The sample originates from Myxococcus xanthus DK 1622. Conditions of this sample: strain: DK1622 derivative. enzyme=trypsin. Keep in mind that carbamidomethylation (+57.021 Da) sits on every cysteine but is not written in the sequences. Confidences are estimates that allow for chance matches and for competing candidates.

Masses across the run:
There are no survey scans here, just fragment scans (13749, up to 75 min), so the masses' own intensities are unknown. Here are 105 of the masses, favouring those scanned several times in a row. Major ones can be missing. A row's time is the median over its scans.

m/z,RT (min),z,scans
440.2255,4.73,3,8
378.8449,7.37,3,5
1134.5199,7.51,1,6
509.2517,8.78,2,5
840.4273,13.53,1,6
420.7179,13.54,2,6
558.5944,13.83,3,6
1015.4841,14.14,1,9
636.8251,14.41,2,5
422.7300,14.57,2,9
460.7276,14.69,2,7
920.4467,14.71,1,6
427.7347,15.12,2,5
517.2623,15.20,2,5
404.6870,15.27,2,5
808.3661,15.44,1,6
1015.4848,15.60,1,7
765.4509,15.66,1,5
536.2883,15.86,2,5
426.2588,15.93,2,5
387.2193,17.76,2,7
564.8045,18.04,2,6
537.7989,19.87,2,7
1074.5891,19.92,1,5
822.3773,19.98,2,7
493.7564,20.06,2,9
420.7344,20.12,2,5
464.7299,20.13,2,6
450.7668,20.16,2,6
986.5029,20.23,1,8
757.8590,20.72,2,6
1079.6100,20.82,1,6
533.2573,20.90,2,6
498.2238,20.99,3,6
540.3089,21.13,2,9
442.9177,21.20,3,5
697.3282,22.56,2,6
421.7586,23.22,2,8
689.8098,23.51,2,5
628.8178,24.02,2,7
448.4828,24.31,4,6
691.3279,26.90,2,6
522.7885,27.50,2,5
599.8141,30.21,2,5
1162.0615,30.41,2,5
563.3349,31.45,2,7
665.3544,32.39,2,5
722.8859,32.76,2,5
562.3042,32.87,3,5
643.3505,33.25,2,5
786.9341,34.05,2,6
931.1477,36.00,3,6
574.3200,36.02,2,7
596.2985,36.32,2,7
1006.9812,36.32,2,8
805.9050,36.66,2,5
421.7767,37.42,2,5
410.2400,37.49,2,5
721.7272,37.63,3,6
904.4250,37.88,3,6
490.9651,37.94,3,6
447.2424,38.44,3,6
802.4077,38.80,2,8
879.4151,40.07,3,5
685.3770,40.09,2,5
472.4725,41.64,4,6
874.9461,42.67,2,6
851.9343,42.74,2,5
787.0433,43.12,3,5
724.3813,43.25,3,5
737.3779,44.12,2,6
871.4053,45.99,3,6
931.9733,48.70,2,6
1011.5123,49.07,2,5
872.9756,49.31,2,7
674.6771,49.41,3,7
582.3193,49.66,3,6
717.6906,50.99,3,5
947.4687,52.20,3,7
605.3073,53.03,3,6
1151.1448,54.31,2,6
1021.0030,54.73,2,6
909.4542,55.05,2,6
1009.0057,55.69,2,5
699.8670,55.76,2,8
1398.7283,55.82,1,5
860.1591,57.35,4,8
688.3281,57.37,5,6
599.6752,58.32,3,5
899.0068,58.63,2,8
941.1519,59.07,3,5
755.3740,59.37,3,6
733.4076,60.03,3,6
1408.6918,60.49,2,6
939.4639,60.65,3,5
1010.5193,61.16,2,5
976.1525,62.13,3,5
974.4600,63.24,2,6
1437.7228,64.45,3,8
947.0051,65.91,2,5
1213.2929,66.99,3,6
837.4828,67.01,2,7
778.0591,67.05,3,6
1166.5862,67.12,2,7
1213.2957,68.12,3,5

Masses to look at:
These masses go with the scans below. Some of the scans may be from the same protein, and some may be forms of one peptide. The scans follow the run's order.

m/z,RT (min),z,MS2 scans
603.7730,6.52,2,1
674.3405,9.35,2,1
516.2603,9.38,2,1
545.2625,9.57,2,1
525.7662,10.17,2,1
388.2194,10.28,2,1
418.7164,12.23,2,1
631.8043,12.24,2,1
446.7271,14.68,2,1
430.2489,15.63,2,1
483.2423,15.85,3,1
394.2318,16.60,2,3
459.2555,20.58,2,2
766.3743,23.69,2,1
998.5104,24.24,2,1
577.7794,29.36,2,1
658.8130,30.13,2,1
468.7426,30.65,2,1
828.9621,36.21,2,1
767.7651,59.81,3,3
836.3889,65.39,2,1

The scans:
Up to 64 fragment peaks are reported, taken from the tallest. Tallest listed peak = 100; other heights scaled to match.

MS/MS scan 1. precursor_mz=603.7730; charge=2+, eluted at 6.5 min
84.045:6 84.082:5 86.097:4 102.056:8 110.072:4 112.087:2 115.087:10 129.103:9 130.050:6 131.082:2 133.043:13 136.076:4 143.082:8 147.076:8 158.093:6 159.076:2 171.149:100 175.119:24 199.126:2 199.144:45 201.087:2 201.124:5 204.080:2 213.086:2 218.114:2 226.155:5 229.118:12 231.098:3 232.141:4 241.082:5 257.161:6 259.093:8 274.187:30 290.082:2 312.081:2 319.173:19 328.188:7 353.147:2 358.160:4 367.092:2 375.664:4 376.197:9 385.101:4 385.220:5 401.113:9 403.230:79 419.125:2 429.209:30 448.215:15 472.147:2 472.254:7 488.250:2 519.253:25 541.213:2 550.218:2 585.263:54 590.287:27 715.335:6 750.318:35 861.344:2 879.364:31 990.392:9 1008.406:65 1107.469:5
Assignments: y1 (175.119); y2 (232.141); y3 (319.173); y4 (448.215); y5 (519.253); y6 (590.287); y7 (750.318); y7++ (375.664); y8 (879.364); y9 (1008.406); y10 (1107.469); b2 (199.144); b3 (328.188); y1-NH3 (158.093); y9-H2O (990.392); a2 (171.149); int(AA-CO) (115.087); int(AA) (143.082); int(AE) (201.087); int(VE-CO) (201.124); int(VE) (229.118); int(EE-CO) (231.098); int(EE-H2O) (241.082); int(EE) (259.093); int(EC) (290.082); int(VEE) (358.160); int(EEC-H2O) (401.113); int(EEC) (419.125); E-H2O immonium (84.045); E immonium (102.056); R-NH3 immonium (112.087); C(cam) immonium (133.043)
What it could be:
* VVEECAAESGR	very strong
From: Glycerol-3-phosphate acyltransferase (MXAN_3288, Q1D786)

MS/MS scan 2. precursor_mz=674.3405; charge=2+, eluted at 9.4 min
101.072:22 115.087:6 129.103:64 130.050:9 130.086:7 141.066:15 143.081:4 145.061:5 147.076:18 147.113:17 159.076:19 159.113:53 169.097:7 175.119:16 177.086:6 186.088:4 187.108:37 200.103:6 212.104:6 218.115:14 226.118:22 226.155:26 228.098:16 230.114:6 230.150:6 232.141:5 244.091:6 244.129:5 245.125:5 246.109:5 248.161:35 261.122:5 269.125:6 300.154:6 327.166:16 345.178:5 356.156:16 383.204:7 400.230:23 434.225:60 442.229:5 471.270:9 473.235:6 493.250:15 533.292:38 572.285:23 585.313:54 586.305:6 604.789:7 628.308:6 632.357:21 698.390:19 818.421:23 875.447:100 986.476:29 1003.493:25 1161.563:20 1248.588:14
Assignments: y1 (147.113); y2 (248.161); y4 (434.225); y5 (533.292); y6 (632.357); y8 (818.421); y9 (875.447); y10 (1003.493); y12 (1161.563); y13 (1248.588); b2 (187.108); b3 (244.129); b4 (345.178); b5 (473.235); y1-H2O (129.103); y1-NH3 (130.086); y2-H2O (230.150); y10-NH3 (986.476); y10-H2O++ (493.250); y12-H2O++ (572.285); b2-H2O (169.097); b3-H2O (226.118); b4-H2O (327.166); a2 (159.113); int(GT-H2O) (141.066); int(SG) (145.061); int(GT) (159.076); int(QG) (186.088); int(TQ-H2O) (212.104); int(SGT-H2O) (228.098); int(TQ) (230.114); int(GGE) (244.091); int(SGT) (246.109); Q immonium (101.072)
What it could be:
* VSGTQGGEVVGETK	very strong
From: Macroglobulin domain-containing protein (MXAN_0812, Q1DE48)

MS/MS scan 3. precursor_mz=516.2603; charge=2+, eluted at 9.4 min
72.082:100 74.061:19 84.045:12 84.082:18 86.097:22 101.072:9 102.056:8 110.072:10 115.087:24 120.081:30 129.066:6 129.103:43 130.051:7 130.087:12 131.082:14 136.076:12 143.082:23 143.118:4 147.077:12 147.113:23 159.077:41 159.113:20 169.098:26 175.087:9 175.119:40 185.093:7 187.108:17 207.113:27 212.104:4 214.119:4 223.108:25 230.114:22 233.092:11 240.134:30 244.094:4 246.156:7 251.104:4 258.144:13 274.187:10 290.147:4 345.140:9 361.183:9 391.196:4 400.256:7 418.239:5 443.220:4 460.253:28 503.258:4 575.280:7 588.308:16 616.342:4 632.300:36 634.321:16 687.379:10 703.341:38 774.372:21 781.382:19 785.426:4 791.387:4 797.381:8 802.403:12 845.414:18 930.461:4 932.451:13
Assignments: y1 (175.119); y3 (361.183); y4 (460.253); y5 (588.308); y6 (687.379); y7 (802.403); y9 (930.461); b2 (159.077); b3 (230.114); b4 (345.140); y4-NH3 (443.220); b3-H2O (212.104); a1 (74.061); a2 (131.082); int(GAD) (244.094); V immonium (72.082); E-H2O immonium (84.045); Q immonium (101.072); E immonium (102.056)
What it could be:
* TGADVQVGER	very strong
From: Exodeoxyribonuclease 7 large subunit (xseA, Q1D3G0)

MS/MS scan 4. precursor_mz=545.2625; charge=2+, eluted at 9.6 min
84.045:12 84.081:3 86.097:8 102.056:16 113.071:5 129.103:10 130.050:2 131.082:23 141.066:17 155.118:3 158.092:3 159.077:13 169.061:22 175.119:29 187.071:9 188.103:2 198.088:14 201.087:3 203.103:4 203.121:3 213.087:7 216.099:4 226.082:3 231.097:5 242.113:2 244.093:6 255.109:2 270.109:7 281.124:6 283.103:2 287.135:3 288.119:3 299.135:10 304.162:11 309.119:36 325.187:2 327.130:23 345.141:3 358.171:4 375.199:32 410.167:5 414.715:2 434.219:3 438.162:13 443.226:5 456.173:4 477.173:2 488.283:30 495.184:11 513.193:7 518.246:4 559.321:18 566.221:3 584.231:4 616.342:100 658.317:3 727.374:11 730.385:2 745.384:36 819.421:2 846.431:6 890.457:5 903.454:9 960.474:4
Assignments: y1 (175.119); y2 (304.162); y3 (375.199); y4 (488.283); y5 (559.321); y6 (616.342); y7 (745.384); y8 (846.431); y9 (903.454); y10 (960.474); b2 (187.071); b3 (244.093); b4 (345.141); y1-NH3 (158.092); y2-NH3 (287.135); y3-NH3 (358.171); y7-H2O (727.374); y8-H2O++ (414.715); y9-H2O++ (443.226); b2-H2O (169.061); b3-H2O (226.082); b4-H2O (327.130); b5-H2O (456.173); b6-H2O (513.193); b7-H2O (584.231); a1 (102.056); a2 (159.077); a3 (216.099); int(AE) (201.087); int(TE-CO) (203.103); int(TE-H2O) (213.087); int(TE) (231.097); int(GTE-H2O) (270.109); int(GTE) (288.119); E-H2O immonium (84.045); L/I immonium (86.097)
What it could be:
* EGGTEGALAER	very strong
From: Transporter, MotA/TolQ/ExbB proton channel family (MXAN_5753, Q1D0D3)

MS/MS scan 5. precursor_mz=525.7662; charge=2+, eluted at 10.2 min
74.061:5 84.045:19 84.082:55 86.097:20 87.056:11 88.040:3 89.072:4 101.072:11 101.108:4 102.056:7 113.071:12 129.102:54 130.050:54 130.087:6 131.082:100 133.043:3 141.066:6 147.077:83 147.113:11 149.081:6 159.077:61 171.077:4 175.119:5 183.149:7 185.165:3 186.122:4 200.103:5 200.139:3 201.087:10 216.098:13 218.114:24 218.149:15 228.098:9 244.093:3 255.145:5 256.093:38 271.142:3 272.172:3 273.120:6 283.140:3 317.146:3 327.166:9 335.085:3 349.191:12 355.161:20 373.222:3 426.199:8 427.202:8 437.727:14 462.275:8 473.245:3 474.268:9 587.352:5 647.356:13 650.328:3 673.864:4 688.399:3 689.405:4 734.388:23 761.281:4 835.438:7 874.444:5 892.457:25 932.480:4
Assignments: y1 (147.113); y2 (218.149); y3 (349.191); y4 (462.275); y6 (647.356); y7 (734.388); y8 (835.438); y9 (892.457); b2 (159.077); b3 (216.098); b4 (317.146); y1-H2O (129.102); y1-NH3 (130.087); y2-H2O (200.139); y9-H2O (874.444); y9-H2O++ (437.727); y10-H2O++ (473.245); b2-H2O (141.066); a2 (131.082); int(SGQ) (273.120); T immonium (74.061); Q-NH3 immonium (84.045); K-NH3 immonium (84.082); L/I immonium (86.097); Q immonium (101.072); K immonium (101.108)
What it could be:
* SAGTSGQLMAK	very strong
From: Large ribosomal subunit protein uL2 (rplB, Q1D772)

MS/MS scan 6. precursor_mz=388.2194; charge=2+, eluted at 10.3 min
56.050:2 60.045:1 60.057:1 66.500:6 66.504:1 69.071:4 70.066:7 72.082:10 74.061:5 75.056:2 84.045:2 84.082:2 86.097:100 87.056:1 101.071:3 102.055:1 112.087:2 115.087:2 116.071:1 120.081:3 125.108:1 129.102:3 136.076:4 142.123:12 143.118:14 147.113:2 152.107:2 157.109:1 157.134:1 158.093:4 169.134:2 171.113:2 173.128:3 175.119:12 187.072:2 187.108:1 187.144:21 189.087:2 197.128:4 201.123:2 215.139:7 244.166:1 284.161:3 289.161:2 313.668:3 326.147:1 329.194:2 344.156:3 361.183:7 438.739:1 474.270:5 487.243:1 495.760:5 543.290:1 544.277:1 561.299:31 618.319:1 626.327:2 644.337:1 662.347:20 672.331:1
Assignments: y1 (175.119); y3 (361.183); y4 (474.270); y5 (561.299); y6 (662.347); b2 (215.139); y1-H2O (157.109); y1-NH3 (158.093); y3-NH3 (344.156); y5-H2O (543.290); y5-NH3 (544.277); y6-H2O (644.337); b2-H2O (197.128); b3-H2O (284.161); a2 (187.144); int(LG-CO) (143.118); int(LG) (171.113); int(SL-CO) (173.128); int(GE) (187.072); int(TS) (189.087); int(SL) (201.123); S immonium (60.045); T immonium (74.061); E-H2O immonium (84.045); L/I immonium (86.097); E immonium (102.055); R-NH3 immonium (112.087)
What it could be:
* ITSLGER	very strong
From: Methyl accepting chemotaxis protein (MXAN_3668, Q1D668)

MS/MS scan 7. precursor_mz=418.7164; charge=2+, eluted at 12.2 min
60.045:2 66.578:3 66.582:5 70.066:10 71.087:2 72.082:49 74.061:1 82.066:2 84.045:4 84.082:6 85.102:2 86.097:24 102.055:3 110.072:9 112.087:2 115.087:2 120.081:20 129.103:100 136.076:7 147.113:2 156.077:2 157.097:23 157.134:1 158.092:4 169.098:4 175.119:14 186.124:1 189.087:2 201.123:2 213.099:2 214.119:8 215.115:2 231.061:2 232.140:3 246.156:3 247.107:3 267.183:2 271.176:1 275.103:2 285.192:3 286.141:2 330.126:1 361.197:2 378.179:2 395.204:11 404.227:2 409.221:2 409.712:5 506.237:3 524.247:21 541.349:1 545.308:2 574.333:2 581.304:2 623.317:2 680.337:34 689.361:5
Assignments: y1 (175.119); y2 (232.140); y3 (395.204); y4 (524.247); y5 (623.317); y6 (680.337); b2 (157.097); b3 (214.119); y1-NH3 (158.092); y2-NH3 (215.115); y3-NH3 (378.179); y4-H2O (506.237); a2 (129.103); a3 (186.124); parent-H2O++ (409.712); int(GVE) (286.141); V immonium (72.082); E-H2O immonium (84.045); E immonium (102.055); R-NH3 immonium (112.087); Y immonium (136.076)
What it could be:
* GVGVEYGR	very strong
From: PEGA domain-containing protein (MXAN_4589, Q1D3L6)

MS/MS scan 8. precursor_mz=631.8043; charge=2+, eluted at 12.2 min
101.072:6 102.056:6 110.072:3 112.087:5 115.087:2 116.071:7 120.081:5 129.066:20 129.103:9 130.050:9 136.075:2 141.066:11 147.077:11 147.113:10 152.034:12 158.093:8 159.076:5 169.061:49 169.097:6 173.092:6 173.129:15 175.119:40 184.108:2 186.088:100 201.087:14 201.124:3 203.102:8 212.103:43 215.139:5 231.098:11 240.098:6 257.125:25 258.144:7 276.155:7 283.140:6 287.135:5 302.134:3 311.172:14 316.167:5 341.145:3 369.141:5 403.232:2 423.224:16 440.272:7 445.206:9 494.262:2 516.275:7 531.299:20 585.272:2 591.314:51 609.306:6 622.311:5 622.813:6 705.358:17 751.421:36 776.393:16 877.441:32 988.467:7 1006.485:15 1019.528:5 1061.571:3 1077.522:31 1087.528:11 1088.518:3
Assignments: y1 (147.113); y2 (276.155); y3 (423.224); y4 (494.262); y5 (591.314); y6 (705.358); y7 (776.393); y8 (877.441); y9 (1006.485); y10 (1077.522); b2 (186.088); b3 (257.125); y1-H2O (129.103); y2-H2O (258.144); y9-H2O (988.467); b2-NH3 (169.061); b3-NH3 (240.098); b4-NH3 (369.141); a2 (158.093); int(PA) (169.097); int(TA) (173.092); int(NP-CO) (184.108); int(AE) (201.087); int(ET-CO) (203.102); int(NP) (212.103); int(ET) (231.098); int(ANP) (283.140); int(TAN) (287.135); int(AET) (302.134); int(PAF) (316.167); int(PAFE) (445.206); Q immonium (101.072); E immonium (102.056); F immonium (120.081)
What it could be:
* GQAETANPAFEK	very strong
From: PEGA domain-containing protein (MXAN_4589, Q1D3L6)

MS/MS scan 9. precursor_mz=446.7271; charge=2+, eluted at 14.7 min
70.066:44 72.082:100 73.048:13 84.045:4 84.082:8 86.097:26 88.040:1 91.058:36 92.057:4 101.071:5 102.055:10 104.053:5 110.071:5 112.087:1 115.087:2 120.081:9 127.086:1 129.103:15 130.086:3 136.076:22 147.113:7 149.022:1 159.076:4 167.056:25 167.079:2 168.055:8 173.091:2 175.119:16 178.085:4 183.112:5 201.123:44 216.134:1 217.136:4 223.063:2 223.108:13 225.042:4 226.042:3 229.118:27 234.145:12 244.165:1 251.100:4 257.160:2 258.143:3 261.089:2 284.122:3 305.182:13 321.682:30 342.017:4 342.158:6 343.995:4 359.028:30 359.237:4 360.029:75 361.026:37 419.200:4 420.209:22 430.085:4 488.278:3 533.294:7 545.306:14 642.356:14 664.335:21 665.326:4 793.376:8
Assignments: y1 (175.119); y3 (359.237); y4 (488.278); y5 (545.306); y6 (642.356); y6++ (321.682); b2 (251.100); a2 (223.108); int(PGE) (284.122); P immonium (70.066); E-H2O immonium (84.045); L/I immonium (86.097); E immonium (102.055); R-NH3 immonium (112.087); Y immonium (136.076)
What it could be:
* YSPGELAR	strong
From: Macroglobulin domain-containing protein (MXAN_0812, Q1DE48)

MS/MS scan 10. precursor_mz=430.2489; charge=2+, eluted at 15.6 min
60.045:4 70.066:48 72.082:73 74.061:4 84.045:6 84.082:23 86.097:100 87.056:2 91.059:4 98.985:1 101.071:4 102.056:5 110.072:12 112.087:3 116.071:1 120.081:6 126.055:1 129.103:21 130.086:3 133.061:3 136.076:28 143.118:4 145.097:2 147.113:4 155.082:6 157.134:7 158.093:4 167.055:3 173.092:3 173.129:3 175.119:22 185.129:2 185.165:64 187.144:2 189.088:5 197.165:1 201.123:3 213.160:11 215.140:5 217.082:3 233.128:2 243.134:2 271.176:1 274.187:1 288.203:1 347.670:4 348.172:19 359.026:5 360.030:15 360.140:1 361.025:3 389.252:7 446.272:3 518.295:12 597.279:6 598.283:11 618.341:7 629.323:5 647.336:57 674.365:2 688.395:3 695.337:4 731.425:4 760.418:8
Assignments: y1 (175.119); y2 (288.203); y3 (389.252); y4 (518.295); y5 (647.336); y6 (760.418); b2 (213.160); y1-NH3 (158.093); y2-NH3 (271.176); y5-H2O (629.323); a2 (185.165); int(TL-CO) (187.144); int(TL) (215.140); int(IE) (243.134); int(EET) (360.140); V immonium (72.082); T immonium (74.061); E-H2O immonium (84.045); L/I immonium (86.097); E immonium (102.056); R-NH3 immonium (112.087)
What it could be:
* VIEETLR	very strong
From: Glycerol-3-phosphate acyltransferase (MXAN_3288, Q1D786)

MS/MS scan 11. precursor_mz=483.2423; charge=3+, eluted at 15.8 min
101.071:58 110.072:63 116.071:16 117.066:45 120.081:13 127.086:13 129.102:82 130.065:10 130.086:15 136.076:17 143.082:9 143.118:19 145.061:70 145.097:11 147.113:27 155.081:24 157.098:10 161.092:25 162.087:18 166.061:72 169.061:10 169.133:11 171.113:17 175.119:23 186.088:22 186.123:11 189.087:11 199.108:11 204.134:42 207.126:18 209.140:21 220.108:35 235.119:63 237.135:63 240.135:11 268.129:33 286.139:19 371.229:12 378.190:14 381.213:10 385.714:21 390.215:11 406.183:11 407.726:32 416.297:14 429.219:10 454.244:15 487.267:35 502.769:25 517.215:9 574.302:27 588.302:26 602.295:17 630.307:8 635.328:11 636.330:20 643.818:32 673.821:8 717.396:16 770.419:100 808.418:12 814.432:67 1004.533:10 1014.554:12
Assignments: y1 (147.113); y2 (204.134); y3 (390.215); y4 (487.267); y5 (574.302); y7 (770.419); y7++ (385.714); y8++ (454.244); y9 (1004.533); y9++ (502.769); y11++ (588.302); b2 (145.061); y1-H2O (129.102); y1-NH3 (130.086); y2-H2O (186.123); y12-NH3++ (643.818); a2 (117.066); int(PVSP) (381.213); int(GNPH) (406.183); Q immonium (101.071); H immonium (110.072)
What it could be:
* SGQGNPHPVSPWGK	very strong
From: Large ribosomal subunit protein uL2 (rplB, Q1D772)

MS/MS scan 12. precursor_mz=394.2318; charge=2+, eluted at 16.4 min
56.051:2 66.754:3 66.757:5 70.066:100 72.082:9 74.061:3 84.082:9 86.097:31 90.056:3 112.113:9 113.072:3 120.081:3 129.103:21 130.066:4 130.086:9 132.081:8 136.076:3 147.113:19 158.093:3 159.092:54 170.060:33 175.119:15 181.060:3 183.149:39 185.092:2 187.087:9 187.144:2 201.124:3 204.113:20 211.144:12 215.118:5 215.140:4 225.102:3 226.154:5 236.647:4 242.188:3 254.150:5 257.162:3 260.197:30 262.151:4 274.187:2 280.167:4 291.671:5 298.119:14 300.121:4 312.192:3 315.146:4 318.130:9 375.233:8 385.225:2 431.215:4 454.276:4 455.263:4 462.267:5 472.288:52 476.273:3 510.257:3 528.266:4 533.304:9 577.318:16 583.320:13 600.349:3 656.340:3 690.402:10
Assignments: y1 (147.113); y2 (260.197); b2 (201.124); b4 (431.215); b5 (528.266); y1-H2O (129.103); y1-NH3 (130.086); y2-H2O (242.188); b5-H2O (510.257); parent-H2O++ (385.225); P immonium (70.066); T immonium (74.061); K-NH3 immonium (84.082); L/I immonium (86.097)
What it could be:
* SLTEPLK	weak
* PLTTDLK	very weak
More than one peptide fits the precursor and some of the fragments.
From: Large ribosomal subunit protein uL2 (rplB, Q1D772), if the peptide is right

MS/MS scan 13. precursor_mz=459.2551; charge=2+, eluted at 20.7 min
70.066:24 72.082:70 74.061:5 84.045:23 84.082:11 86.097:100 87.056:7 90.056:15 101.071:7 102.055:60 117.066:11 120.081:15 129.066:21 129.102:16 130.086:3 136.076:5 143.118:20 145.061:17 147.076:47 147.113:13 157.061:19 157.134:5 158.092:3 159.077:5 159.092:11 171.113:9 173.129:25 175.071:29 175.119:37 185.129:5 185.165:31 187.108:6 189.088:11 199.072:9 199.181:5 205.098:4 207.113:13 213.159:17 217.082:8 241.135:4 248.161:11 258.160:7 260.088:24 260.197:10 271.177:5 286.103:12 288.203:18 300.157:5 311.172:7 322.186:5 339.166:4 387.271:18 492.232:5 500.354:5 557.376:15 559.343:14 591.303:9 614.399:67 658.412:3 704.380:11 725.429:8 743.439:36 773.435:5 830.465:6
Assignments: y1 (175.119); y2 (288.203); y3 (387.271); y4 (500.354); y5 (557.376); y6 (614.399); y7 (743.439); y8 (830.465); b2 (175.071); y1-NH3 (158.092); y2-NH3 (271.177); y7-H2O (725.429); b2-H2O (157.061); b3-H2O (286.103); a2 (147.076); int(GL-CO) (143.118); int(GL) (171.113); int(LV-CO) (185.165); int(SE-CO) (189.088); int(SE-H2O) (199.072); int(LV) (213.159); int(SE) (217.082); V immonium (72.082); E-H2O immonium (84.045); L/I immonium (86.097); E immonium (102.055)
What it could be:
* SSEGGLVLR	very strong
From: Methyl accepting chemotaxis protein (MXAN_3668, Q1D668)

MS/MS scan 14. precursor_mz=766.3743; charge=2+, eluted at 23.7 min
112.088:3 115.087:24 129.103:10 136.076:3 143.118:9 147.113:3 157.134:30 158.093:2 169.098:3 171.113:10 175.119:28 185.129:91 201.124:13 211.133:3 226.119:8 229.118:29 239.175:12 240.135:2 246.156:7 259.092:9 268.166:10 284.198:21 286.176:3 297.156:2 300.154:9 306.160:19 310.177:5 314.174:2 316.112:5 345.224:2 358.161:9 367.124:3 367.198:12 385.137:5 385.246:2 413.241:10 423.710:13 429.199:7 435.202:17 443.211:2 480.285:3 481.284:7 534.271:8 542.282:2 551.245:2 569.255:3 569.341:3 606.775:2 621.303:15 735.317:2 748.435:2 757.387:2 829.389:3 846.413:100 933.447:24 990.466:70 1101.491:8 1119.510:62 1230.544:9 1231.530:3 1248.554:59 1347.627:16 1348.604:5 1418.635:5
Assignments: y1 (175.119); y2 (306.160); y3 (435.202); y4 (534.271); y5 (621.303); y7 (846.413); y7++ (423.710); y8 (933.447); y9 (990.466); y10 (1119.510); y11 (1248.554); y12 (1347.627); b2 (185.129); b3 (284.198); b4 (413.241); b5 (542.282); y1-NH3 (158.093); y7-NH3 (829.389); y10-H2O (1101.491); y11-H2O (1230.544); y11-NH3 (1231.530); a2 (157.134); a4 (385.246); int(AV-CO) (143.118); int(AV) (171.113); int(VE-CO) (201.124); int(PQ) (226.119); int(VE) (229.118); int(EE) (259.092); int(AVE) (300.154); int(EEG) (316.112); int(VEE) (358.161); int(AVEE) (429.199); R-NH3 immonium (112.088)
What it could be:
* IAVEEGSPQSVEMR	very strong
From: Glycerol-3-phosphate acyltransferase (MXAN_3288, Q1D786)

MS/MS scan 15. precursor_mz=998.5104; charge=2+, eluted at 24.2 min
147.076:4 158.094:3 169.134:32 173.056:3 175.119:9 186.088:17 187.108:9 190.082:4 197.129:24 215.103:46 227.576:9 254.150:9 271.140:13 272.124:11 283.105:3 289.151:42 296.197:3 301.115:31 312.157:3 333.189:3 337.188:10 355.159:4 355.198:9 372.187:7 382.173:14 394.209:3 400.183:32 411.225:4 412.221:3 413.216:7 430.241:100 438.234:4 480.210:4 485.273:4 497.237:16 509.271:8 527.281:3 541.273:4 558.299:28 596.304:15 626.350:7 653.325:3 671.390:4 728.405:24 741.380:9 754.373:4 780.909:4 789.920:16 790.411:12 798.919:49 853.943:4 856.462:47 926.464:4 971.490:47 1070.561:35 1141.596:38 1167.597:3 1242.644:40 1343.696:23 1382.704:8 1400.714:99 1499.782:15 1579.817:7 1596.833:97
Assignments: y1 (175.119); y3 (333.189); y4 (430.241); y5 (558.299); y6 (671.390); y7 (728.405); y8 (856.462); y9 (971.490); y10 (1070.561); y11 (1141.596); y12 (1242.644); y13 (1343.696); y14 (1400.714); y15 (1499.782); y16 (1596.833); y16++ (798.919); b2 (215.103); b3 (272.124); b4 (400.183); b5 (497.237); b6 (596.304); b7 (653.325); b8 (754.373); b10 (926.464); y1-NH3 (158.094); y4-NH3 (413.216); y5-NH3 (541.273); y14-H2O (1382.704); y16-NH3 (1579.817); y16-H2O++ (789.920); y16-NH3++ (790.411); y17-H2O++ (853.943); b4-H2O (382.173); b5-NH3 (480.210); a2 (187.108); a4 (372.187); int(PV-CO) (169.134); int(DG) (173.056); int(GQ) (186.088); int(PV) (197.129); int(PVG) (254.150); int(DGQ) (301.115); int(PVGT) (355.198); int(PVGTTA) (527.281)
What it could be:
* VDGQPVGTTAVDQGIQPGTR	very strong
From: PEGA domain-containing protein (MXAN_4589, Q1D3L6)

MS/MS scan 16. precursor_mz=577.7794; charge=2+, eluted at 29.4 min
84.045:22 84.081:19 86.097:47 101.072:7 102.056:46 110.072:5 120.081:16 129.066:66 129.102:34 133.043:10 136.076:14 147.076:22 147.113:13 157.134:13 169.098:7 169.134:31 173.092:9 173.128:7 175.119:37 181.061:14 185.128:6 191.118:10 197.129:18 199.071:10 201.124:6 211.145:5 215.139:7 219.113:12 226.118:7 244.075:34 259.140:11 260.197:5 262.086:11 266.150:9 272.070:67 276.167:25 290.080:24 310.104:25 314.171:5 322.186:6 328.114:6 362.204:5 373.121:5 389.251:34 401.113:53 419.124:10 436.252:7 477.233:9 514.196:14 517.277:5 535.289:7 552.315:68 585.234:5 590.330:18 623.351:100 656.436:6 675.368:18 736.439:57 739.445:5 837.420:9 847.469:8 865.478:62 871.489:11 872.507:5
Assignments: y1 (175.119); y2 (276.167); y3 (389.251); y4 (552.315); y5 (623.351); y6 (736.439); y7 (865.478); b2 (290.080); b3 (419.124); y2-NH3 (259.140); y4-NH3 (535.289); y7-H2O (847.469); b2-H2O (272.070); b3-H2O (401.113); b4-H2O (514.196); b5-H2O (585.234); a1 (102.056); a2 (262.086); int(LA-CO) (157.134); int(LA) (185.128); int(IT-H2O) (197.129); int(IT) (215.139); int(ELA) (314.171); int(ELAY) (477.233); E-H2O immonium (84.045); L/I immonium (86.097); C(cam) immonium (133.043); Y immonium (136.076)
What it could be:
* ECELAYITR	very strong
From: Glutamine--fructose-6-phosphate aminotransferase [isomerizing] (glmS, Q1DF02)

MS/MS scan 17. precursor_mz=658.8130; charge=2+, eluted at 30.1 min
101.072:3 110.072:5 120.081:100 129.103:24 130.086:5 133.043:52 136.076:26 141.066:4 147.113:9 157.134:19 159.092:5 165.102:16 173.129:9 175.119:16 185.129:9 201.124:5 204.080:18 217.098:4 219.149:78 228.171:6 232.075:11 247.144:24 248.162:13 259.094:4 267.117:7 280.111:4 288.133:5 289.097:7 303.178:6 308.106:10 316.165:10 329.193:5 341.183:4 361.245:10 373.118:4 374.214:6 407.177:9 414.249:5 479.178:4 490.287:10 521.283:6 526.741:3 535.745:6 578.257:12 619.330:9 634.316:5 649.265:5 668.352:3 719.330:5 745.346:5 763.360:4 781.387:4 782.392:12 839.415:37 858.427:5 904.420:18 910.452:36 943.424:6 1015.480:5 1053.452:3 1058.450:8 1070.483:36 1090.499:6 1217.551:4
Assignments: y1 (147.113); y2 (248.162); y3 (361.245); y4 (490.287); y5 (619.330); y6 (782.392); y7 (839.415); y8 (910.452); y9 (1070.483); y9++ (535.745); y10 (1217.551); b2 (247.144); b3 (407.177); y1-H2O (129.103); y1-NH3 (130.086); y9-NH3 (1053.452); y9-H2O++ (526.741); a2 (219.149); int(CA-CO) (204.080); int(CA) (232.075); int(EE) (259.094); int(FC-CO) (280.111); int(CAG) (289.097); int(FC) (308.106); int(GYEE) (479.178); F immonium (120.081); C(cam) immonium (133.043); Y immonium (136.076)
What it could be:
* VFCAGYEELTK	very strong
From: Transporter, MotA/TolQ/ExbB proton channel family (MXAN_5753, Q1D0D3)

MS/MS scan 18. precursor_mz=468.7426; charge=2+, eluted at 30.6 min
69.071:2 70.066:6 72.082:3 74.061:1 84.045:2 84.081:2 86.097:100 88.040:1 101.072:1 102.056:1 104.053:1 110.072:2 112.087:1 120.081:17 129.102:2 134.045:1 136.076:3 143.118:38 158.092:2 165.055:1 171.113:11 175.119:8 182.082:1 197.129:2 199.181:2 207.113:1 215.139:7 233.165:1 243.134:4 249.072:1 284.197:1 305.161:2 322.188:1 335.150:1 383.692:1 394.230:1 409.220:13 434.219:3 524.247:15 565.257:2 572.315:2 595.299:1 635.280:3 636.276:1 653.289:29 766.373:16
Assignments: y1 (175.119); y2 (322.188); y3 (409.220); y4 (524.247); y5 (653.289); y6 (766.373); y6++ (383.692); b2 (171.113); b3 (284.197); y1-NH3 (158.092); y2-NH3 (305.161); y5-H2O (635.280); a2 (143.118); int(IE-CO) (215.139); int(IE) (243.134); E-H2O immonium (84.045); L/I immonium (86.097); D immonium (88.040); E immonium (102.056); R-NH3 immonium (112.087); F immonium (120.081)
What it could be:
* GLIEDSFR	very strong
From: Uncharacterized protein (MXAN_4413, Q1D439)

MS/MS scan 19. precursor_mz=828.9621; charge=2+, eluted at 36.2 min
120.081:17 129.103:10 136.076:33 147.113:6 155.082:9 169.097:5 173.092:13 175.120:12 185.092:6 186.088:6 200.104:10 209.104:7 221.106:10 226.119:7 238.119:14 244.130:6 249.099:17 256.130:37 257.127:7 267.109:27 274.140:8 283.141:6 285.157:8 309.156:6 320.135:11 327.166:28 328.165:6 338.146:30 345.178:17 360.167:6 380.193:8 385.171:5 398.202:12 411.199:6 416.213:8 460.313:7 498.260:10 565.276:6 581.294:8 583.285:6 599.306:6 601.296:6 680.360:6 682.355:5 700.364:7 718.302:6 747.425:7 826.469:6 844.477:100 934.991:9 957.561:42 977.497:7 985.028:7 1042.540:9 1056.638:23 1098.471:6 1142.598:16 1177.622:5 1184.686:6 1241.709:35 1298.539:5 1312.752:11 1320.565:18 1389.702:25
Assignments: y1 (147.113); y4 (460.313); y7 (747.425); y8 (844.477); y9 (957.561); y10 (1056.638); y11 (1184.686); y12 (1241.709); y13 (1312.752); b2 (173.092); b3 (274.140); b4 (345.178); b5 (416.213); b7 (601.296); b8 (700.364); y1-H2O (129.103); y8-H2O (826.469); b2-H2O (155.082); b3-H2O (256.130); b4-H2O (327.166); b5-H2O (398.202); b7-H2O (583.285); b8-H2O (682.355); int(GQ) (186.088); int(AAG) (200.104); int(TAA-H2O) (226.119); int(TAA) (244.130); int(GQV) (285.157); int(PGTE) (385.171); int(PGTEL) (498.260); int(PGTELT) (599.306)
What it could be:
* ATTAAGQVLPGTELTVK	very strong
From: Macroglobulin domain-containing protein (MXAN_0812, Q1DE48)

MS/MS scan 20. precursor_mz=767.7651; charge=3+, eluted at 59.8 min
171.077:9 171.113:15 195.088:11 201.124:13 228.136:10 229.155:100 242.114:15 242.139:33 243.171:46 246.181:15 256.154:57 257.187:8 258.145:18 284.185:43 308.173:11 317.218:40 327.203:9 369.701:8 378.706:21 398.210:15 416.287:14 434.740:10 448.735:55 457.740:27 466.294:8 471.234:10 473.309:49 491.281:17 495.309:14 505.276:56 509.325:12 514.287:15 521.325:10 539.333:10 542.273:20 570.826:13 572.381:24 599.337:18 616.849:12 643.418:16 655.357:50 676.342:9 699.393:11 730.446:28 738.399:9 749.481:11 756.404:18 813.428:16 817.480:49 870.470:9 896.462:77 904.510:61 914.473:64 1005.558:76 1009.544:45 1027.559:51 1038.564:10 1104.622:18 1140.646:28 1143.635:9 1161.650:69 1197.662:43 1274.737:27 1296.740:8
Assignments: y2 (246.181); y3 (317.218); y4 (416.287); y5 (473.309); y6 (572.381); y7 (643.418); y8 (730.446); y9 (817.480); y10 (904.510); y11 (1005.558); y12 (1104.622); y13 (1161.650); y14 (1274.737); b2 (195.088); b3 (308.173); b4 (471.234); b5 (542.273); b6 (655.357); b7 (756.404); b7++ (378.706); b8 (813.428); b9 (914.473); b9++ (457.740); b10 (1027.559); b10++ (514.287); b11 (1140.646); b11++ (570.826); b12 (1197.662); b12++ (599.337); b13 (1296.740); b14++ (699.393); y2-NH3 (229.155); y13-H2O (1143.635); b7-H2O (738.399); b7-H2O++ (369.701); b8-H2O++ (398.210); b9-H2O (896.462); b9-H2O++ (448.735); b10-H2O (1009.544); b10-H2O++ (505.276); int(GI) (171.113); int(VT) (201.124); int(AVG) (228.136); int(GVT) (258.145); int(AVGV) (327.203)
What it could be:
* HGIYALTGTIIGVTSSSAVGVAVK	very strong
From: Lipoprotein (MXAN_6720, Q1CXN6)

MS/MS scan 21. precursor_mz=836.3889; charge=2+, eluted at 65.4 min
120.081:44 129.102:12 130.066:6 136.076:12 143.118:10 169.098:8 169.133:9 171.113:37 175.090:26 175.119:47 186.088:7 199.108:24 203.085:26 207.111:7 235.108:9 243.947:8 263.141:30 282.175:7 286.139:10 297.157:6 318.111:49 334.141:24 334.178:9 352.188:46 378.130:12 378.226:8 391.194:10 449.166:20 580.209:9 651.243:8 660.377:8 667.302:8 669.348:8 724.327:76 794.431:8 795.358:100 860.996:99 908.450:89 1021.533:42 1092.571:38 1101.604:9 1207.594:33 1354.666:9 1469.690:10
Assignments: y1 (175.119); y3 (391.194); y5 (667.302); y6 (724.327); y7 (795.358); y8 (908.450); y9 (1021.533); y10 (1092.571); y11 (1207.594); y12 (1354.666); y13 (1469.690); b2 (203.085); b3 (318.111); b5 (580.209); b6 (651.243); a2 (175.090); int(ADF) (334.141); int(DFD) (378.130); int(ADFD) (449.166); F immonium (120.081)
What it could be:
* MADFDALLAGFESER	very strong
From: Uncharacterized protein (MXAN_0248, Q1DFP4)

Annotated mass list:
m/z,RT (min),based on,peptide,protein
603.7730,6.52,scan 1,VVEECAAESGR,Glycerol-3-phosphate acyltransferase (Q1D786)
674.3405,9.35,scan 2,VSGTQGGEVVGETK,Macroglobulin domain-containing protein (Q1DE48)
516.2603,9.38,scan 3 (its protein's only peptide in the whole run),TGADVQVGER,xseA (rests on one peptide)
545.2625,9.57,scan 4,EGGTEGALAER,"Transporter, MotA/TolQ/ExbB proton channel family (Q1D0D3)"
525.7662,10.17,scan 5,SAGTSGQLMAK,rplB
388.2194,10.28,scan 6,ITSLGER,Methyl accepting chemotaxis protein (Q1D668)
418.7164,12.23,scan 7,GVGVEYGR,PEGA domain-containing protein (Q1D3L6)
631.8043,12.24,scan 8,GQAETANPAFEK,PEGA domain-containing protein (Q1D3L6)
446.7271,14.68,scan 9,YSPGELAR,Macroglobulin domain-containing protein (Q1DE48)
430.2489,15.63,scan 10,VIEETLR,Glycerol-3-phosphate acyltransferase (Q1D786)
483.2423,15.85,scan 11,SGQGNPHPVSPWGK,rplB
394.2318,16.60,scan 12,SLTEPLK (uncertain),"rplB, if the peptide is right"
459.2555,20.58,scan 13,SSEGGLVLR,Methyl accepting chemotaxis protein (Q1D668)
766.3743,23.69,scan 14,IAVEEGSPQSVEMR,Glycerol-3-phosphate acyltransferase (Q1D786)
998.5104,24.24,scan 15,VDGQPVGTTAVDQGIQPGTR,PEGA domain-containing protein (Q1D3L6)
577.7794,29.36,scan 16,ECELAYITR,glmS
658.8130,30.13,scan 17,VFCAGYEELTK,"Transporter, MotA/TolQ/ExbB proton channel family (Q1D0D3)"
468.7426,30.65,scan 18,GLIEDSFR,Uncharacterized protein (Q1D439)
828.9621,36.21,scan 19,ATTAAGQVLPGTELTVK,Macroglobulin domain-containing protein (Q1DE48)
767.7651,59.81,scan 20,HGIYALTGTIIGVTSSSAVGVAVK,Lipoprotein (Q1CXN6)
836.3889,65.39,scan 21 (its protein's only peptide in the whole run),MADFDALLAGFESER,Uncharacterized protein (Q1DFP4) (rests on one peptide)

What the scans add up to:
- Scans 1, 10 and 14: 3 peptides of Glycerol-3-phosphate acyltransferase (MXAN_3288, Q1D786). These scans cover residues 256-262, 269-279 and 591-604 of its 851 residues.
- Scans 2, 9 and 19: 3 peptides of Macroglobulin domain-containing protein (MXAN_0812, Q1DE48). These scans cover residues 412-428, 704-717 and 823-830 of its 1034 residues.
- Scans 4 and 17: 2 peptides of Transporter, MotA/TolQ/ExbB proton channel family (MXAN_5753, Q1D0D3). These scans cover residues 88-98 and 104-114 of its 236 residues.
- Scans 5 and 11: 2 peptides of Large ribosomal subunit protein uL2 (rplB, Q1D772). These scans cover residues 158-168 and 240-253 of its 281 residues. Scan 12 may belong here too.
- Scans 6 and 13: 2 peptides of Methyl accepting chemotaxis protein (MXAN_3668, Q1D668). These scans cover residues 112-120 and 330-336 of its 510 residues.
- Scans 7, 8 and 15: 3 peptides of PEGA domain-containing protein (MXAN_4589, Q1D3L6). These scans cover residues 214-225, 323-342 and 441-448 of its 593 residues.